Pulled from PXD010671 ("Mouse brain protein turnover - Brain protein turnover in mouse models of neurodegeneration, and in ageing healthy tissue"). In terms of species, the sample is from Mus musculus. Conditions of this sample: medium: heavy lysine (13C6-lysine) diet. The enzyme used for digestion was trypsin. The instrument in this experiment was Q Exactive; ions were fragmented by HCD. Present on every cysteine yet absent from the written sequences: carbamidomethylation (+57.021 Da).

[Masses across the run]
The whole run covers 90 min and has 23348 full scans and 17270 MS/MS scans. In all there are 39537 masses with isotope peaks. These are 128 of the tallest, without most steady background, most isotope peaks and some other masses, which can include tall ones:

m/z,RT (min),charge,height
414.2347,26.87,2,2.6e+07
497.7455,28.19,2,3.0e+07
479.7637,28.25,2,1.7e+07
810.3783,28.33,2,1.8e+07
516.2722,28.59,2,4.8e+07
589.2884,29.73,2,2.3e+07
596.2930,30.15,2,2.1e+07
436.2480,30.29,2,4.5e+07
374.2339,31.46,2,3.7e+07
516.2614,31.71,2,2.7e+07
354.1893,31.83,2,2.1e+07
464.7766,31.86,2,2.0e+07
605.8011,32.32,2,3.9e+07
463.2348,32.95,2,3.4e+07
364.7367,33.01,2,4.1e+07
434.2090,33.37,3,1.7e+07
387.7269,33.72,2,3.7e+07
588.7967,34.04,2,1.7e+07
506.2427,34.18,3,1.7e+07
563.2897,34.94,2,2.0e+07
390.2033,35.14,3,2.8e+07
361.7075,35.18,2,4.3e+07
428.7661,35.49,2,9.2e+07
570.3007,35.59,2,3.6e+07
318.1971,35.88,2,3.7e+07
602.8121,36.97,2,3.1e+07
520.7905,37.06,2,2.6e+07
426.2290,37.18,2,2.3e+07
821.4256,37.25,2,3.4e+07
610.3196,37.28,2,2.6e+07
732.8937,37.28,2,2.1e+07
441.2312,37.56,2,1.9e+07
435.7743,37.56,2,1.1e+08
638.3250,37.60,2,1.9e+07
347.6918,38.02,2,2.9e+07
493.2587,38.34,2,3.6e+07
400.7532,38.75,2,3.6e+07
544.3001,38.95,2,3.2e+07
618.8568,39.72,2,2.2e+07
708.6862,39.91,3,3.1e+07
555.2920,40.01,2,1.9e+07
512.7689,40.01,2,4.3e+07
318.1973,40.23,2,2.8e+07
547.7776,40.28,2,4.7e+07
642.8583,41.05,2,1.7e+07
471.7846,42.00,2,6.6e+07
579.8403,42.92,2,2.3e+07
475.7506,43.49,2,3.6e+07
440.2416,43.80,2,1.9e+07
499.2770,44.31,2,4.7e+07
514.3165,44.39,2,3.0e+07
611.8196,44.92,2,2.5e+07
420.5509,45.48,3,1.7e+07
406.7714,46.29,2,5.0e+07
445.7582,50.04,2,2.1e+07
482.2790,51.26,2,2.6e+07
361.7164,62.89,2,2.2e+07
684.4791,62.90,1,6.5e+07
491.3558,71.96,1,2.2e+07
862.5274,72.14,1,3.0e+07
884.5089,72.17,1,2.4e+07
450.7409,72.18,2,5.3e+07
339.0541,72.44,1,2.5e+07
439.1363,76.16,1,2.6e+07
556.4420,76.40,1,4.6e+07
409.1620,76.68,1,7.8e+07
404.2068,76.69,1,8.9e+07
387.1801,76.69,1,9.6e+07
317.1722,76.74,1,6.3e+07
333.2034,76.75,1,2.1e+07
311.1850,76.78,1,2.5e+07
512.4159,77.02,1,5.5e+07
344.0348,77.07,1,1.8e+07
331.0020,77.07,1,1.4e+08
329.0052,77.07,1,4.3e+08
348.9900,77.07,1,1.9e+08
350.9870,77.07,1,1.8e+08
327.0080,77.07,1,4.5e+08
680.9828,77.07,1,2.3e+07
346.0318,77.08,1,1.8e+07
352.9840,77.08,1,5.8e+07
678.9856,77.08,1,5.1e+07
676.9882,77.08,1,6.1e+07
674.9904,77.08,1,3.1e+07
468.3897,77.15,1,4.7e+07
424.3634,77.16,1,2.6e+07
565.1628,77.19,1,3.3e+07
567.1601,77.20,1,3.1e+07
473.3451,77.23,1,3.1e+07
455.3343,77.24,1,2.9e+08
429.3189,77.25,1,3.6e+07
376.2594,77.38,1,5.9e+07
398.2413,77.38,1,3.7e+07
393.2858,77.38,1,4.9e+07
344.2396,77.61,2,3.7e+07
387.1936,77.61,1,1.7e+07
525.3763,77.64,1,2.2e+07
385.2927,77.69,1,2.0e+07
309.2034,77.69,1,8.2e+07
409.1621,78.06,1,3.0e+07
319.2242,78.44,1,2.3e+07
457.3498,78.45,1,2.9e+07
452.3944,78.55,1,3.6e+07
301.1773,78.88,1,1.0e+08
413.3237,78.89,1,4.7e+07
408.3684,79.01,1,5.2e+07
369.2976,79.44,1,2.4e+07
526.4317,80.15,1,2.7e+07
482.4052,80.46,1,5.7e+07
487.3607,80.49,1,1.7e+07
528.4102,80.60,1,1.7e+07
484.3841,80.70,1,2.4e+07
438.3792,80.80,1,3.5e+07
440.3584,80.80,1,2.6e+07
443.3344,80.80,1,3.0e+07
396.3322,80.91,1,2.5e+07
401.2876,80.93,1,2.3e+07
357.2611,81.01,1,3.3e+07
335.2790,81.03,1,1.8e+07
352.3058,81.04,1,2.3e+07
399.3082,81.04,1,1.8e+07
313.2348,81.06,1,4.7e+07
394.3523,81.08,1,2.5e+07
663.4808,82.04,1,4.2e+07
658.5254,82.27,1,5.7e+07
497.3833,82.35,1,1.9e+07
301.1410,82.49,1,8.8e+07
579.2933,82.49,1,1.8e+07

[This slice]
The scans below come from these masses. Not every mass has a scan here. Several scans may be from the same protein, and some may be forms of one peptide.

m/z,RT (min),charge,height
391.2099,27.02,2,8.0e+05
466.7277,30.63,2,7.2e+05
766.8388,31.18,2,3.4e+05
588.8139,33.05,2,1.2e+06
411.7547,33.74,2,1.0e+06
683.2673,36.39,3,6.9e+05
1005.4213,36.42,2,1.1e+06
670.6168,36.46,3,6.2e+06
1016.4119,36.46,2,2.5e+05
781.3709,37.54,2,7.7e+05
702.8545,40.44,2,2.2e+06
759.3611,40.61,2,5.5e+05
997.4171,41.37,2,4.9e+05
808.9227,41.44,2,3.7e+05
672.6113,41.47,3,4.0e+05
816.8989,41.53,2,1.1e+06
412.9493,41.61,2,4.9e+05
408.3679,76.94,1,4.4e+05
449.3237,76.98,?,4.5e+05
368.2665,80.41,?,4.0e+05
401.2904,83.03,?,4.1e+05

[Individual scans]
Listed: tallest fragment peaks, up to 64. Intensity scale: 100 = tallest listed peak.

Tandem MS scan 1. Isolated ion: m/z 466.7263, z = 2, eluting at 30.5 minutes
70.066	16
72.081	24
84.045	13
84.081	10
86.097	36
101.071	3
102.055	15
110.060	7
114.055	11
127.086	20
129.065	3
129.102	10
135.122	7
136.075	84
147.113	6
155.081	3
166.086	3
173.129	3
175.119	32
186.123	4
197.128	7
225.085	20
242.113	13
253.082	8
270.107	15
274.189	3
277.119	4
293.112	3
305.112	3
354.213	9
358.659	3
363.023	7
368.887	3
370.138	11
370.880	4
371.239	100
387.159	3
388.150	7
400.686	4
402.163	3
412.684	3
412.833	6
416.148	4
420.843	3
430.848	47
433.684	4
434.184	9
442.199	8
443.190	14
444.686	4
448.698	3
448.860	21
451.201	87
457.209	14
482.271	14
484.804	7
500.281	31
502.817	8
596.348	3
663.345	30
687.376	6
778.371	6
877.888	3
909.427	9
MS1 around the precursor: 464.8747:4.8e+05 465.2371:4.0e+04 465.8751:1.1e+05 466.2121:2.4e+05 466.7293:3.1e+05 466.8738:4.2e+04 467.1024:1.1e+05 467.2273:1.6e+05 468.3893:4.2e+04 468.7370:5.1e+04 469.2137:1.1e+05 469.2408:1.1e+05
Best candidate: (+26)-QDYEPVR [0.90]
From: Plasma membrane calcium-transporting ATPase 2 (Atp2b2, Q9R0K7)
Ion assignments:
- Imm-P, 70.066
- Imm-V, 72.081
- Imm-E-H2O, 84.045
- Imm-Q, 101.071
- Imm-E, 102.055
- a1+, 127.086
- Imm-Y, 136.075
- b1+, 155.081
- y1+, 175.119
- internal PV, 197.128
- a2+, 242.113
- b2-NH3+, 253.082
- b2+, 270.107
- y2+, 274.189
- internal YE, 293.112
- y3-NH3+, 354.213
- y3+, 371.239
- b3-NH3+, 416.148
- y4-H2O+, 482.271
- y4+, 500.281
- y5+, 663.345
- y6+, 778.371

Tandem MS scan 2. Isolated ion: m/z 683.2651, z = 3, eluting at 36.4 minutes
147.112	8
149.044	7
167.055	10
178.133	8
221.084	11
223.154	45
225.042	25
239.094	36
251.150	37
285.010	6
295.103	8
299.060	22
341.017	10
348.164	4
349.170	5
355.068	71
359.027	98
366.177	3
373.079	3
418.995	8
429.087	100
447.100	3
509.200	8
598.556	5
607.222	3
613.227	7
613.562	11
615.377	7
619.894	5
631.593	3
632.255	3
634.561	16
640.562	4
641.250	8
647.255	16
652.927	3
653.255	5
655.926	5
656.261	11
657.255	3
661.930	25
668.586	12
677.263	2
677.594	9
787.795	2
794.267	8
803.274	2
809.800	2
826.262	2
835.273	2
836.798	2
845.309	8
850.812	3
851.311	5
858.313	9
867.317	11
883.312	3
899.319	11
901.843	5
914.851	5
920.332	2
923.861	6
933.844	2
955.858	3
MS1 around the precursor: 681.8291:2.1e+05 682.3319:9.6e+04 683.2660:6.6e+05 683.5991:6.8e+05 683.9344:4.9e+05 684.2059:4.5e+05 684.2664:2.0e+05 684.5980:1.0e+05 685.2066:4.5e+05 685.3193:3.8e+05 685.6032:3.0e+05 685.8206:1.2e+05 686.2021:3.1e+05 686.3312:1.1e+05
Best candidate: no peptide assigned

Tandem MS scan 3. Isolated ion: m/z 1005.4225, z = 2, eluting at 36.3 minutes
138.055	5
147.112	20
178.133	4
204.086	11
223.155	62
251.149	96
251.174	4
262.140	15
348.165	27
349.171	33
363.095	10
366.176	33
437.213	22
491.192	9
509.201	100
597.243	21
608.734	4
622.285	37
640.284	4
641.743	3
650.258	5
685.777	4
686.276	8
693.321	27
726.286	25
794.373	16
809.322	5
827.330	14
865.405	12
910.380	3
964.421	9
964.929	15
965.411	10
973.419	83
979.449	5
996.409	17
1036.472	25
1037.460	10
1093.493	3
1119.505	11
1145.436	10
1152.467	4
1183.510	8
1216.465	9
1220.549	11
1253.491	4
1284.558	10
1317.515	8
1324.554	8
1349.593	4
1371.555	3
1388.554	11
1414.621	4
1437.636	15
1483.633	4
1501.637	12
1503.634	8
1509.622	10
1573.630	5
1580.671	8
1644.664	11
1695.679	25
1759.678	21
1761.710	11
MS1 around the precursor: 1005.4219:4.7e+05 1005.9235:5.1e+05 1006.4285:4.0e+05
Best candidate: HLDACETM(ox)GNATAICSDK [0.99]
From: Plasma membrane calcium-transporting ATPase 2 (Atp2b2, Q9R0K7) (or a close relative)
Ion assignments:
- y1+, 147.112
- a2+, 223.155
- b2+, 251.149
- y2+, 262.140
- b3-H2O+, 348.165
- y3+, 349.171
- internal CSD, 363.095
- b3+, 366.176
- b4+, 437.213
- y4-H2O+, 491.192
- y4+, 509.201
- b5+, 597.243
- b11++, 608.734
- y5+, 622.285
- b12-H2O++, 650.258
- b13-H2O++, 685.777
- y6+, 693.321
- b6+, 726.286
- y7+, 794.373
- b7-H2O+, 809.322
- b7+, 827.330
- y8+, 865.405
- precursor-CH4SO++, 973.419
- y9+, 979.449
- precursor-H2O++, 996.409
- y10+, 1036.472
- y11-CH4SO+, 1119.505
- b10+, 1145.436
- b11-CH4SO+, 1152.467
- y11+, 1183.510
- b11+, 1216.465
- y12-CH4SO+, 1220.549
- y12+, 1284.558
- b12+, 1317.515
- b13-CH4SO+, 1324.554
- y13-CH4SO+, 1349.593
- b13+, 1388.554
- b14-CH4SO+, 1437.636
- b14-H2O+, 1483.633
- b14+, 1501.637
- y14-CH4SO+, 1509.622
- y14+, 1573.630
- y15-CH4SO+, 1580.671
- y15+, 1644.664
- y16+, 1759.678

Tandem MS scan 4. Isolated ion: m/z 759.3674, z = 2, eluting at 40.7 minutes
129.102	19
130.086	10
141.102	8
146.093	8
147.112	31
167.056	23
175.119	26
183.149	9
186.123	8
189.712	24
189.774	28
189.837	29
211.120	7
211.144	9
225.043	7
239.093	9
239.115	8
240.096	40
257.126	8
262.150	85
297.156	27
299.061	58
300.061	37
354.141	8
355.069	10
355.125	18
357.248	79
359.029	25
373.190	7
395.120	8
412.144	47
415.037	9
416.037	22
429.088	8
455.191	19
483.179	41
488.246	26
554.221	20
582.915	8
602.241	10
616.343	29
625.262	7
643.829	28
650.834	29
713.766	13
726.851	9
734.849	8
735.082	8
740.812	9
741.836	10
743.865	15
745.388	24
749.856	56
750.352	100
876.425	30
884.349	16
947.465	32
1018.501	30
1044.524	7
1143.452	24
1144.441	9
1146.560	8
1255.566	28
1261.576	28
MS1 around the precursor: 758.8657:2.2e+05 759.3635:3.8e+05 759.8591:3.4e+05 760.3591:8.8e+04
Best candidate: QQDGAAAMEMQPLK [0.90]
From: Plasma membrane calcium-transporting ATPase 2 (Atp2b2, Q9R0K7)
Ion assignments:
- y1-H2O+, 129.102
- y1-NH3+, 130.086
- y1+, 147.112
- internal PL-CO, 183.149
- internal PL, 211.144
- b2-H2O+, 239.115
- b2-NH3+, 240.096
- b2+, 257.126
- b3-H2O+, 354.141
- b3-NH3+, 355.125
- y3+, 357.248
- b4-NH3+, 412.144
- b5-NH3+, 483.179
- b6-NH3+, 554.221
- y5+, 616.343
- y6+, 745.388
- precursor-H2O++, 750.352
- y7+, 876.425
- b9-H2O+, 884.349
- y8+, 947.465
- y9+, 1018.501
- b11-H2O+, 1143.452
- b11-NH3+, 1144.441
- y11+, 1146.560
- y12+, 1261.576

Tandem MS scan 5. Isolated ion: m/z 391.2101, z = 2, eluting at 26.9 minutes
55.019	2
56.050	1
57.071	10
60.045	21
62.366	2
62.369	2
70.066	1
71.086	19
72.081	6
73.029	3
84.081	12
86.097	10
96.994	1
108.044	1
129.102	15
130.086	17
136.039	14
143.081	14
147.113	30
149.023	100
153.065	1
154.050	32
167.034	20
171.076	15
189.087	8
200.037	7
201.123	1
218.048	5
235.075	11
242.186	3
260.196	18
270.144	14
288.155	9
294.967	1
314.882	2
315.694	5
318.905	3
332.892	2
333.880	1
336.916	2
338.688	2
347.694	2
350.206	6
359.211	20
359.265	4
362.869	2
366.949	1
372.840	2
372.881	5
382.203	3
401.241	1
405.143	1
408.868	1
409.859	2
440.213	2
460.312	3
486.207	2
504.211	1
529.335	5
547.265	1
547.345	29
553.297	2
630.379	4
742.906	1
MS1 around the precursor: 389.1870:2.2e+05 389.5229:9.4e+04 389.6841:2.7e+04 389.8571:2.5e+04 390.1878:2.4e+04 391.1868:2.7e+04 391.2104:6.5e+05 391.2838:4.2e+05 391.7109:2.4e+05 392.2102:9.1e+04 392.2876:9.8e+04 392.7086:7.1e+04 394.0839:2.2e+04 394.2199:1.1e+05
Best candidate: SM(ox)STVIK [0.50]; or SM(ox)STVLK [0.50]
From: Plasma membrane calcium-transporting ATPase 2 (Atp2b2, Q9R0K7) (or a close relative)
Ion assignments (best match):
- a1+, 60.045
- Imm-V, 72.081
- Imm-K-NH3, 84.081
- Imm-L/I, 86.097
- y1-H2O+, 129.102
- y1-NH3+, 130.086
- y1+, 147.113
- b2-CH4SO+, 171.076
- b2+, 235.075
- y2-H2O+, 242.186
- y2+, 260.196
- internal STV-H2O, 270.144
- internal STV, 288.155
- y6-CH4SO++, 315.694
- y6-H2O++, 338.688
- y6++, 347.694
- precursor-CH4SO++, 359.211
- y3+, 359.265
- precursor-H2O++, 382.203
- internal STVI, 401.241
- b4-H2O+, 405.143
- y4+, 460.312
- b5-H2O+, 504.211
- y5-H2O+, 529.335
- y5+, 547.345
- y6-CH4SO+, 630.379

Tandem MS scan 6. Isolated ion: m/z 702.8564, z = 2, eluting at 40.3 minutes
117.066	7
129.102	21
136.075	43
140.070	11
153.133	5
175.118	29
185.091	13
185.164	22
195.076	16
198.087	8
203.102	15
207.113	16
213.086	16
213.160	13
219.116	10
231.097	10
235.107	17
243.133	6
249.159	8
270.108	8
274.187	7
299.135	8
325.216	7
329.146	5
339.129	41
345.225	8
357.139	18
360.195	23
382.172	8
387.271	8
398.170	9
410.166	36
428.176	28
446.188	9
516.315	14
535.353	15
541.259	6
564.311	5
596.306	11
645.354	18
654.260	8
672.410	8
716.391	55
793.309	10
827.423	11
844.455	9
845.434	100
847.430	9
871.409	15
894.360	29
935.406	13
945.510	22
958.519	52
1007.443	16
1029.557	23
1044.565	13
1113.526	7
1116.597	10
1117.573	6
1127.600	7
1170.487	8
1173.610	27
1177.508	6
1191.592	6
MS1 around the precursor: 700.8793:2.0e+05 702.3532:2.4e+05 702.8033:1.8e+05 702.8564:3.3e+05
Best candidate: ETGSAIEAEELVR picked at isotope +1 [0.90]
From: Chondroitin sulfate proteoglycan 5 (Cspg5, Q71M36)
Ion assignments:
- y1+, 175.118
- internal LV-CO, 185.164
- a2+, 203.102
- b2-H2O+, 213.086
- internal LV, 213.160
- b2+, 231.097
- internal IE, 243.133
- b3-H2O+, 270.108
- y2+, 274.187
- b4-H2O+, 357.139
- y3+, 387.271
- b5-H2O+, 428.176
- b5+, 446.188
- y4+, 516.315
- b6-H2O+, 541.259
- y5+, 645.354
- y6+, 716.391
- y7-H2O+, 827.423
- y7+, 845.434
- y8+, 958.519
- y9+, 1029.557
- y10+, 1116.597
- y11+, 1173.610

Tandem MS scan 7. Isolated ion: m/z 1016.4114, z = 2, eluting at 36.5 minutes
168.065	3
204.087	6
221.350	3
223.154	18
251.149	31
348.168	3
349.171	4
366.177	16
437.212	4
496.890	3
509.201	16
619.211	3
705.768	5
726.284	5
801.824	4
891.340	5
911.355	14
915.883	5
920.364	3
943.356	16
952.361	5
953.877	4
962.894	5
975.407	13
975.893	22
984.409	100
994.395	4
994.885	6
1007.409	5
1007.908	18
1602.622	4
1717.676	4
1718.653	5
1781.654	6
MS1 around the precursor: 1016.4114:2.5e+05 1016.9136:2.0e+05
Best candidate: HLDACETM(ox)GNATAICSDK and a sodium ion in place of a proton (+21.982 Da), position not fixed by the fragments [0.40]
From: Plasma membrane calcium-transporting ATPase 2 (Atp2b2, Q9R0K7) (or a close relative), if the peptide is right
Ion assignments:
- a2+, 223.154
- b2+, 251.149
- b3-H2O+, 348.168
- y3+, 349.171
- b3+, 366.177
- b4+, 437.212
- y4+, 509.201
- b13++, 705.768
- y16++, 891.340
- b17++, 943.356
- precursor-CH4SO++, 984.409
- precursor-H2O++, 1007.409
- y16-CH4SO+, 1717.676
- y16+, 1781.654

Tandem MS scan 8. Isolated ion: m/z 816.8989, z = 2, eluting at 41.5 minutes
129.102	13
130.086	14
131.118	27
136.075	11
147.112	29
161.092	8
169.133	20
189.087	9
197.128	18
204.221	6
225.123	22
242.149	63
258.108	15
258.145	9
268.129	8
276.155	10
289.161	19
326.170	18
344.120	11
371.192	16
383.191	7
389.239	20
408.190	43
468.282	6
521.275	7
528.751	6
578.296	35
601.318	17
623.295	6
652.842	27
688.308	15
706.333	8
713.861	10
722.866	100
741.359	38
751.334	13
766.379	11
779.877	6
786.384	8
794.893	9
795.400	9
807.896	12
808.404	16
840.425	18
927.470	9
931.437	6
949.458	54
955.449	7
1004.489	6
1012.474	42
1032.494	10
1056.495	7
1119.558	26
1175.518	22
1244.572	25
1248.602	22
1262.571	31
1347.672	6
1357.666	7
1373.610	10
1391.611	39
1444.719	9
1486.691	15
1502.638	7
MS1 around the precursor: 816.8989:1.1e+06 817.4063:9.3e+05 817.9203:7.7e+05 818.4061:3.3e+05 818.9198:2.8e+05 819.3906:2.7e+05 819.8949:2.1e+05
Best candidate: no peptide assigned

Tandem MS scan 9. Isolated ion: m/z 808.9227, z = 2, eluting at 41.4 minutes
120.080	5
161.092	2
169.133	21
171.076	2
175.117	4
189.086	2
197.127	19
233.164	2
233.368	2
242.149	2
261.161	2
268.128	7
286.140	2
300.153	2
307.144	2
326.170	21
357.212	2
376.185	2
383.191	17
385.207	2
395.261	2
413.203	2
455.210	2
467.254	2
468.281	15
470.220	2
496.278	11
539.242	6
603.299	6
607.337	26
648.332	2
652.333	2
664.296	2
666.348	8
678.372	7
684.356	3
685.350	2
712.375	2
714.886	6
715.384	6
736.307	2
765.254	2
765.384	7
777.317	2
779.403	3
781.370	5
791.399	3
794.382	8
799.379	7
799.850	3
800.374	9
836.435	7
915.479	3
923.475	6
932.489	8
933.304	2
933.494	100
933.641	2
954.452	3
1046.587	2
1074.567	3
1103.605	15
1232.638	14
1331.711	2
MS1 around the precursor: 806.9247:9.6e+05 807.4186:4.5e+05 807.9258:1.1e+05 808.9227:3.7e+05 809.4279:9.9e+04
Best candidate: TSPVEGLPGTAPDLEK(+6) [0.99]
From: Plasma membrane calcium-transporting ATPase 2 (Atp2b2, Q9R0K7)
Ion assignments:
- a2+, 161.092
- internal PV-CO, 169.133
- b2-H2O+, 171.076
- b2+, 189.086
- internal PV, 197.127
- b3-H2O+, 268.128
- b3+, 286.140
- internal EGL, 300.153
- internal PVE, 326.170
- a4+, 357.212
- internal PVEG, 383.191
- b4+, 385.207
- y3+, 395.261
- internal SPVE, 413.203
- internal PDLE, 455.210
- y9++, 467.254
- internal PVEGL, 496.278
- internal PGTAPD, 539.242
- y5+, 607.337
- b7-H2O+, 666.348
- y6+, 678.372
- b7+, 684.356
- y14++, 714.886
- y14++ isotope, 715.384
- y8+, 836.435
- y9-H2O+, 915.479
- y9+, 933.494
- y10+, 1046.587
- y11+, 1103.605
- y12+, 1232.638
- y13+, 1331.711

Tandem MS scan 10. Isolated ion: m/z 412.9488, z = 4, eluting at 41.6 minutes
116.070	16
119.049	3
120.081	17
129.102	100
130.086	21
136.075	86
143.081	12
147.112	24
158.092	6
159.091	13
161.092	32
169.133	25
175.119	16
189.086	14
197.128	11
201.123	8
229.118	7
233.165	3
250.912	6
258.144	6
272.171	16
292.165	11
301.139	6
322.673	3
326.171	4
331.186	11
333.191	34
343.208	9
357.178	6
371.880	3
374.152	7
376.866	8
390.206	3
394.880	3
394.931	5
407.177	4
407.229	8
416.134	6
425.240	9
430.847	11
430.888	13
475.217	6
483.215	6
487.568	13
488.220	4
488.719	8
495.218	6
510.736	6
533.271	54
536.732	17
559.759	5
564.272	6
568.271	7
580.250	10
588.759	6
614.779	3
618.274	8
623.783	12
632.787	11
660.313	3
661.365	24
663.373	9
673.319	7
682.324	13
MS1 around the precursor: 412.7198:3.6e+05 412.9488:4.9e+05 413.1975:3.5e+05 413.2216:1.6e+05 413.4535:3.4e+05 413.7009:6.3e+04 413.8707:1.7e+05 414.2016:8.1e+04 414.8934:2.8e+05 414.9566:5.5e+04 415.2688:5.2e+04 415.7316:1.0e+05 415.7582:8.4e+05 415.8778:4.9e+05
Best candidate: TSPVEGLPGTAPDLEK with a calcium ion in place of two protons (+37.947 Da) (unlocalised) [0.40]
From: Plasma membrane calcium-transporting ATPase 2 (Atp2b2, Q9R0K7), if the peptide is right
Ion assignments:
- y1-H2O+, 129.102
- y1-NH3+, 130.086
- y1+, 147.112
- a2+, 161.092
- b2+, 189.086
- a3+, 258.144
- y9++, 483.215
- y11-NH3++, 559.759
- y11++, 568.271
- y12-H2O++, 623.783
- y12++, 632.787
- y13-H2O++, 673.319
- y13++, 682.324

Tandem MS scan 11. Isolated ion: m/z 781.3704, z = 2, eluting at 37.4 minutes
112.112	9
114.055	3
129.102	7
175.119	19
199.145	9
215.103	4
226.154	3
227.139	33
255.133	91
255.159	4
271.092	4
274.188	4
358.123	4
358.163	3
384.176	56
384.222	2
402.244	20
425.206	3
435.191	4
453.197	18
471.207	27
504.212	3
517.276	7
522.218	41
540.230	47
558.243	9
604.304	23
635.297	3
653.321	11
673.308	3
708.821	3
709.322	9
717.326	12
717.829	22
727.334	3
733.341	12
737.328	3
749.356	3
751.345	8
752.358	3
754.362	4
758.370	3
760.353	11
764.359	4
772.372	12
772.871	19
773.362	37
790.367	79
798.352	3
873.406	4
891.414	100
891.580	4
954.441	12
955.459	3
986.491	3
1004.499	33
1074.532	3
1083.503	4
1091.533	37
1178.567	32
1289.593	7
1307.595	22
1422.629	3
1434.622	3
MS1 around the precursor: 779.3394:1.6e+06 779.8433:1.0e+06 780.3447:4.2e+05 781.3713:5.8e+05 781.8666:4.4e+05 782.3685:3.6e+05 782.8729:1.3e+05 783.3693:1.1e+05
Best candidate: (+26)-IDESSLTGESDQVR [0.90]
From: Plasma membrane calcium-transporting ATPase 2 (Atp2b2, Q9R0K7)
Ion assignments:
- a1+, 112.112
- y1+, 175.119
- a2+, 227.139
- b2+, 255.133
- y2+, 274.188
- b3+, 384.176
- y3+, 402.244
- b4-H2O+, 453.197
- b4+, 471.207
- y4+, 517.276
- b5-H2O+, 540.230
- b5+, 558.243
- y5+, 604.304
- y6+, 733.341
- b7-H2O+, 754.362
- b7+, 772.372
- y7+, 790.367
- y8-H2O+, 873.406
- y8+, 891.414
- y9-H2O+, 986.491
- y9+, 1004.499
- y10+, 1091.533
- y11+, 1178.567
- y12-H2O+, 1289.593
- y12+, 1307.595
- y13+, 1422.629

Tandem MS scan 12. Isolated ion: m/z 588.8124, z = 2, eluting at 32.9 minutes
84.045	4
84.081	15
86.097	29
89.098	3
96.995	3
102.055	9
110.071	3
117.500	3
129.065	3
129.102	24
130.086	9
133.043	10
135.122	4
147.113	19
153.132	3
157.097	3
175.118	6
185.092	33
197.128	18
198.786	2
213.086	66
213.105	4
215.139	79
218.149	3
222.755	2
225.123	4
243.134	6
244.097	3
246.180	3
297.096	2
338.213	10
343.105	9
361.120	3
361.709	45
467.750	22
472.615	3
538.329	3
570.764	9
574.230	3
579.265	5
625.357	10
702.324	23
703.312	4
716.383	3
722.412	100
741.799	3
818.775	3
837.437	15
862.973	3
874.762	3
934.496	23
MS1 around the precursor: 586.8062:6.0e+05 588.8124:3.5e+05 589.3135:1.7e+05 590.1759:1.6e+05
Best candidate: EIPDPSSINAK(+6) [0.99]
From: Plasma membrane calcium-transporting ATPase 2 (Atp2b2, Q9R0K7)
Ion assignments:
- Imm-E-H2O, 84.045
- Imm-L/I, 86.097
- a1+, 102.055
- y1-H2O+, 135.122
- y1+, 153.132
- internal PS-CO, 157.097
- internal PS, 185.092
- internal PD, 213.086
- a2+, 215.139
- b2-H2O+, 225.123
- b2+, 243.134
- y3+, 338.213
- y7++, 361.709
- y9++, 467.750
- y5+, 538.329
- y6+, 625.357
- y7+, 722.412
- y8+, 837.437
- y9+, 934.496

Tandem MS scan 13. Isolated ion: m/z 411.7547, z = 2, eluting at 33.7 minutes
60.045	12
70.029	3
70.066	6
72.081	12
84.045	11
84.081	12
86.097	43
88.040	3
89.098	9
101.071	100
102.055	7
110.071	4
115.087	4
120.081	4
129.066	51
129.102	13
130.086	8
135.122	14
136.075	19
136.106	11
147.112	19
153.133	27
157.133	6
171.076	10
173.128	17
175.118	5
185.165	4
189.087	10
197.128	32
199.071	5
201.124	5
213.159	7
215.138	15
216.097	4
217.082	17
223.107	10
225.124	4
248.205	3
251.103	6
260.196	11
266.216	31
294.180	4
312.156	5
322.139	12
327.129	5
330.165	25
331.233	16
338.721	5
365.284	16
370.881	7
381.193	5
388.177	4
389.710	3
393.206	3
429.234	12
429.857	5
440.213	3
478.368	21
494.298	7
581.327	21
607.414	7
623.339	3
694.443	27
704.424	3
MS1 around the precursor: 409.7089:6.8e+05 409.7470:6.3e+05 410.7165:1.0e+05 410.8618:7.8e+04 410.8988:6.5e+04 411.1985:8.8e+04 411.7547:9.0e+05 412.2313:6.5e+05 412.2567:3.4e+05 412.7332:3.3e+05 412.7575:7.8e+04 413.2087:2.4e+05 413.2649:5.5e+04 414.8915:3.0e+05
Best candidate: GASEIVLK(+6) [0.99]
From: Plasma membrane calcium-transporting ATPase 2 (Atp2b2, Q9R0K7)
Ion assignments:
- Imm-S, 60.045
- Imm-V, 72.081
- Imm-E-H2O, 84.045
- Imm-L/I, 86.097
- a2+, 101.071
- Imm-E, 102.055
- b2+, 129.066
- y1-H2O+, 135.122
- y1-NH3+, 136.106
- y1+, 153.133
- internal IV-CO, 185.165
- internal SE-CO, 189.087
- internal SE-H2O, 199.071
- internal IV, 213.159
- b3+, 216.097
- internal SE, 217.082
- y2-H2O+, 248.205
- y2+, 266.216
- internal SEI-H2O, 312.156
- b4-H2O+, 327.129
- internal SEI, 330.165
- y6-H2O++, 338.721
- y3+, 365.284
- internal SEIV, 429.234
- b5-H2O+, 440.213
- y4+, 478.368
- y5+, 607.414
- y6+, 694.443

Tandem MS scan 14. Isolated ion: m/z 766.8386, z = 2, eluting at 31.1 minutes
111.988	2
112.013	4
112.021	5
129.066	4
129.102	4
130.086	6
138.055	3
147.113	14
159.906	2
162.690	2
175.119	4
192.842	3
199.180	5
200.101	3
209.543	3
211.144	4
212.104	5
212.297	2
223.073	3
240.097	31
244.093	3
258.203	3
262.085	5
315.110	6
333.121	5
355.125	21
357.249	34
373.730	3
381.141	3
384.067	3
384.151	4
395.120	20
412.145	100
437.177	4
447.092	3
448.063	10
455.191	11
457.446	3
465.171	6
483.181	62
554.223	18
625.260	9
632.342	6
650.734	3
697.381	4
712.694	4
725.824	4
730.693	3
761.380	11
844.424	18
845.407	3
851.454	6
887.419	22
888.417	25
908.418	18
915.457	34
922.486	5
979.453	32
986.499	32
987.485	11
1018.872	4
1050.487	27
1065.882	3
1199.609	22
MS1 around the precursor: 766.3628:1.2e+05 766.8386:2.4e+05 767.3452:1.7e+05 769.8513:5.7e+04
Best candidate: (pyro)-QQDGAAAM(ox)EM(ox)QPLK [0.99]
From: Plasma membrane calcium-transporting ATPase 2 (Atp2b2, Q9R0K7)
Ion assignments:
- internal GA, 129.066
- y1-H2O+, 129.102
- y1-NH3+, 130.086
- y1+, 147.113
- internal GAA, 200.101
- internal PL, 211.144
- a2+, 212.104
- b2-NH3+, 223.073
- b2+, 240.097
- internal QD, 244.093
- b3+, 355.125
- y3+, 357.249
- a4+, 384.151
- b4-NH3+, 395.120
- b4+, 412.145
- b5-H2O+, 465.171
- b5+, 483.181
- b6+, 554.223
- b7+, 625.260
- y5+, 632.342
- y6-CH4SO+, 697.381
- y6+, 761.380
- y7-CH4SO+, 844.424
- y7+, 908.418
- y8-CH4SO+, 915.457
- y8+, 979.453
- y9-CH4SO+, 986.499
- y9+, 1050.487

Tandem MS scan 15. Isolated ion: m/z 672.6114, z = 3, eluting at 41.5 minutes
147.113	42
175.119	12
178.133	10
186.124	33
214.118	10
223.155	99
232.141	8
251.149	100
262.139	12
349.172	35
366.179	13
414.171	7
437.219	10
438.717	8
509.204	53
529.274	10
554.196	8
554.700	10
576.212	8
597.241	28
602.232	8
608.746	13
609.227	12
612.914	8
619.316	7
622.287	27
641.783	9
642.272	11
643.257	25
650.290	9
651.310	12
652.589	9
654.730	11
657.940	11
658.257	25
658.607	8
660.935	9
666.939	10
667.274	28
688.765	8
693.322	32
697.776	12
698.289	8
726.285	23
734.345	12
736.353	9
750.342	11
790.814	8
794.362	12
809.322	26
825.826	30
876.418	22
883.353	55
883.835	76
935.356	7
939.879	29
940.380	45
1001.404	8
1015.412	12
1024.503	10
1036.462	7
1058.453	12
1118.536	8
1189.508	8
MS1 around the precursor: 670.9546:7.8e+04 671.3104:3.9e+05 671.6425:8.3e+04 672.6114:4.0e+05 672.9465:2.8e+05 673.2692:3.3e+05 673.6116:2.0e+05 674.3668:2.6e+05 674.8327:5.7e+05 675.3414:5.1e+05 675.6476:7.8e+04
Best candidate: no peptide assigned

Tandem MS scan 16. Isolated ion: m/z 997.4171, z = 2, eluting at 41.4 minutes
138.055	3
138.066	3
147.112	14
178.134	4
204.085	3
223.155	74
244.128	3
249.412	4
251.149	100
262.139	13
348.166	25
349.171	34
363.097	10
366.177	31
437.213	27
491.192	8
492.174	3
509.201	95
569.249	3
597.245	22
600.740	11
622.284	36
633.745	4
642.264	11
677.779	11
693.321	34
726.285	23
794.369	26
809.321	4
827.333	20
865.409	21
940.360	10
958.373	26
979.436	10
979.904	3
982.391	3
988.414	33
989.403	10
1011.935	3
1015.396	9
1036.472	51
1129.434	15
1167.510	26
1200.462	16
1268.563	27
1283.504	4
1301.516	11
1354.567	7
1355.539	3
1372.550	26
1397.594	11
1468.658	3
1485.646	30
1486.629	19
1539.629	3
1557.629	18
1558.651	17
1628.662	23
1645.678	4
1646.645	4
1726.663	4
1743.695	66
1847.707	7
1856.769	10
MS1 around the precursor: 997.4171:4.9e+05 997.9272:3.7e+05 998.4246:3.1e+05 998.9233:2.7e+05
Relative to scan 3, this peptide measures about 16.01 Da lighter. Shared peaks include that scan's y2+, y3+, y4+, y5+, y6+, y7+, y8+ and y10+. Shifted by that mass, divided by the ion's charge: scan 3's b10+ to 1129.434, b11+ to 1200.462, b11++ to 600.740, b12+ to 1301.516, b13+ to 1372.550.
Best candidate: HLDACETMGNATAICSDK [0.99]
From: Plasma membrane calcium-transporting ATPase 2 (Atp2b2, Q9R0K7) (or a close relative)
Ion assignments:
- y1+, 147.112
- a2+, 223.155
- y2-H2O+, 244.128
- b2+, 251.149
- y2+, 262.139
- b3-H2O+, 348.166
- y3+, 349.171
- internal CSD, 363.097
- b3+, 366.177
- b4+, 437.213
- y4-H2O+, 491.192
- y4-NH3+, 492.174
- y4+, 509.201
- a5+, 569.249
- b5+, 597.245
- b11++, 600.740
- y5+, 622.284
- b12-H2O++, 642.264
- b13-H2O++, 677.779
- y6+, 693.321
- b6+, 726.285
- y7+, 794.369
- b7-H2O+, 809.321
- b7+, 827.333
- y8+, 865.409
- b8-H2O+, 940.360
- b8+, 958.373
- precursor-H2O++, 988.414
- b9+, 1015.396
- y10+, 1036.472
- b10+, 1129.434
- y11+, 1167.510
- b11+, 1200.462
- y12+, 1268.563
- b12-H2O+, 1283.504
- b12+, 1301.516
- b13-NH3+, 1355.539
- b13+, 1372.550
- y13+, 1397.594
- b14+, 1485.646
- y14-H2O+, 1539.629
- y14+, 1557.629
- y15+, 1628.662
- b15+, 1645.678
- y16-NH3+, 1726.663
- y16+, 1743.695
- y17+, 1856.769

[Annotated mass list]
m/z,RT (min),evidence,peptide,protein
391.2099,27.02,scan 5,SM(ox)STVIK (I or L uncertain),Atp2b2 (or a close relative)
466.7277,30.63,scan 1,(+26)-QDYEPVR,Atp2b2
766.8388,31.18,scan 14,(pyro)-QQDGAAAM(ox)EM(ox)QPLK,Atp2b2
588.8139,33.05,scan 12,EIPDPSSINAK(+6),Atp2b2
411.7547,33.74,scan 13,GASEIVLK(+6),Atp2b2
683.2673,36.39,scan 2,no label,-
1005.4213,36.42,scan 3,HLDACETM(ox)GNATAICSDK,Atp2b2 (or a close relative)
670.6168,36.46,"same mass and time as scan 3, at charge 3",HLDACETM(ox)GNATAICSDK,Atp2b2 (or a close relative)
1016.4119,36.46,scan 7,HLDACETM(ox)GNATAICSDK with a sodium ion in place of a proton (+21.982 Da); the site is not settled (only a guess),"Atp2b2 (or a close relative), if the peptide is right"
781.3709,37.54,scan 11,(+26)-IDESSLTGESDQVR,Atp2b2
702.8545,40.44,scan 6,ETGSAIEAEELVR picked at isotope +1,Cspg5
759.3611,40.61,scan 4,QQDGAAAMEMQPLK,Atp2b2
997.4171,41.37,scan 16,HLDACETMGNATAICSDK,Atp2b2 (or a close relative)
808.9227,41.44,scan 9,TSPVEGLPGTAPDLEK(+6),Atp2b2
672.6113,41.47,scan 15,no label,-
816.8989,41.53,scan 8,no label,-
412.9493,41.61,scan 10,TSPVEGLPGTAPDLEK + a calcium ion in place of two protons (+37.947 Da) (site open) (only a guess),"Atp2b2, if the peptide is right"
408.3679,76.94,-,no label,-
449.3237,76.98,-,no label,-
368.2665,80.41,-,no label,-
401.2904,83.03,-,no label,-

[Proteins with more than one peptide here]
- Scans 1, 3, 4, 5, 9, 11, 12, 13, 14 and 16: 8 peptides of Plasma membrane calcium-transporting ATPase 2 (Atp2b2, Q9R0K7). These scans cover residues 62-77, 236-249, 305-318, 438-455, 478-488, 537-543, 563-569 and 581-588 of its 1198 residues. 2 of the peptides could also come from a close relative. Scans 7 and 10 may belong here too.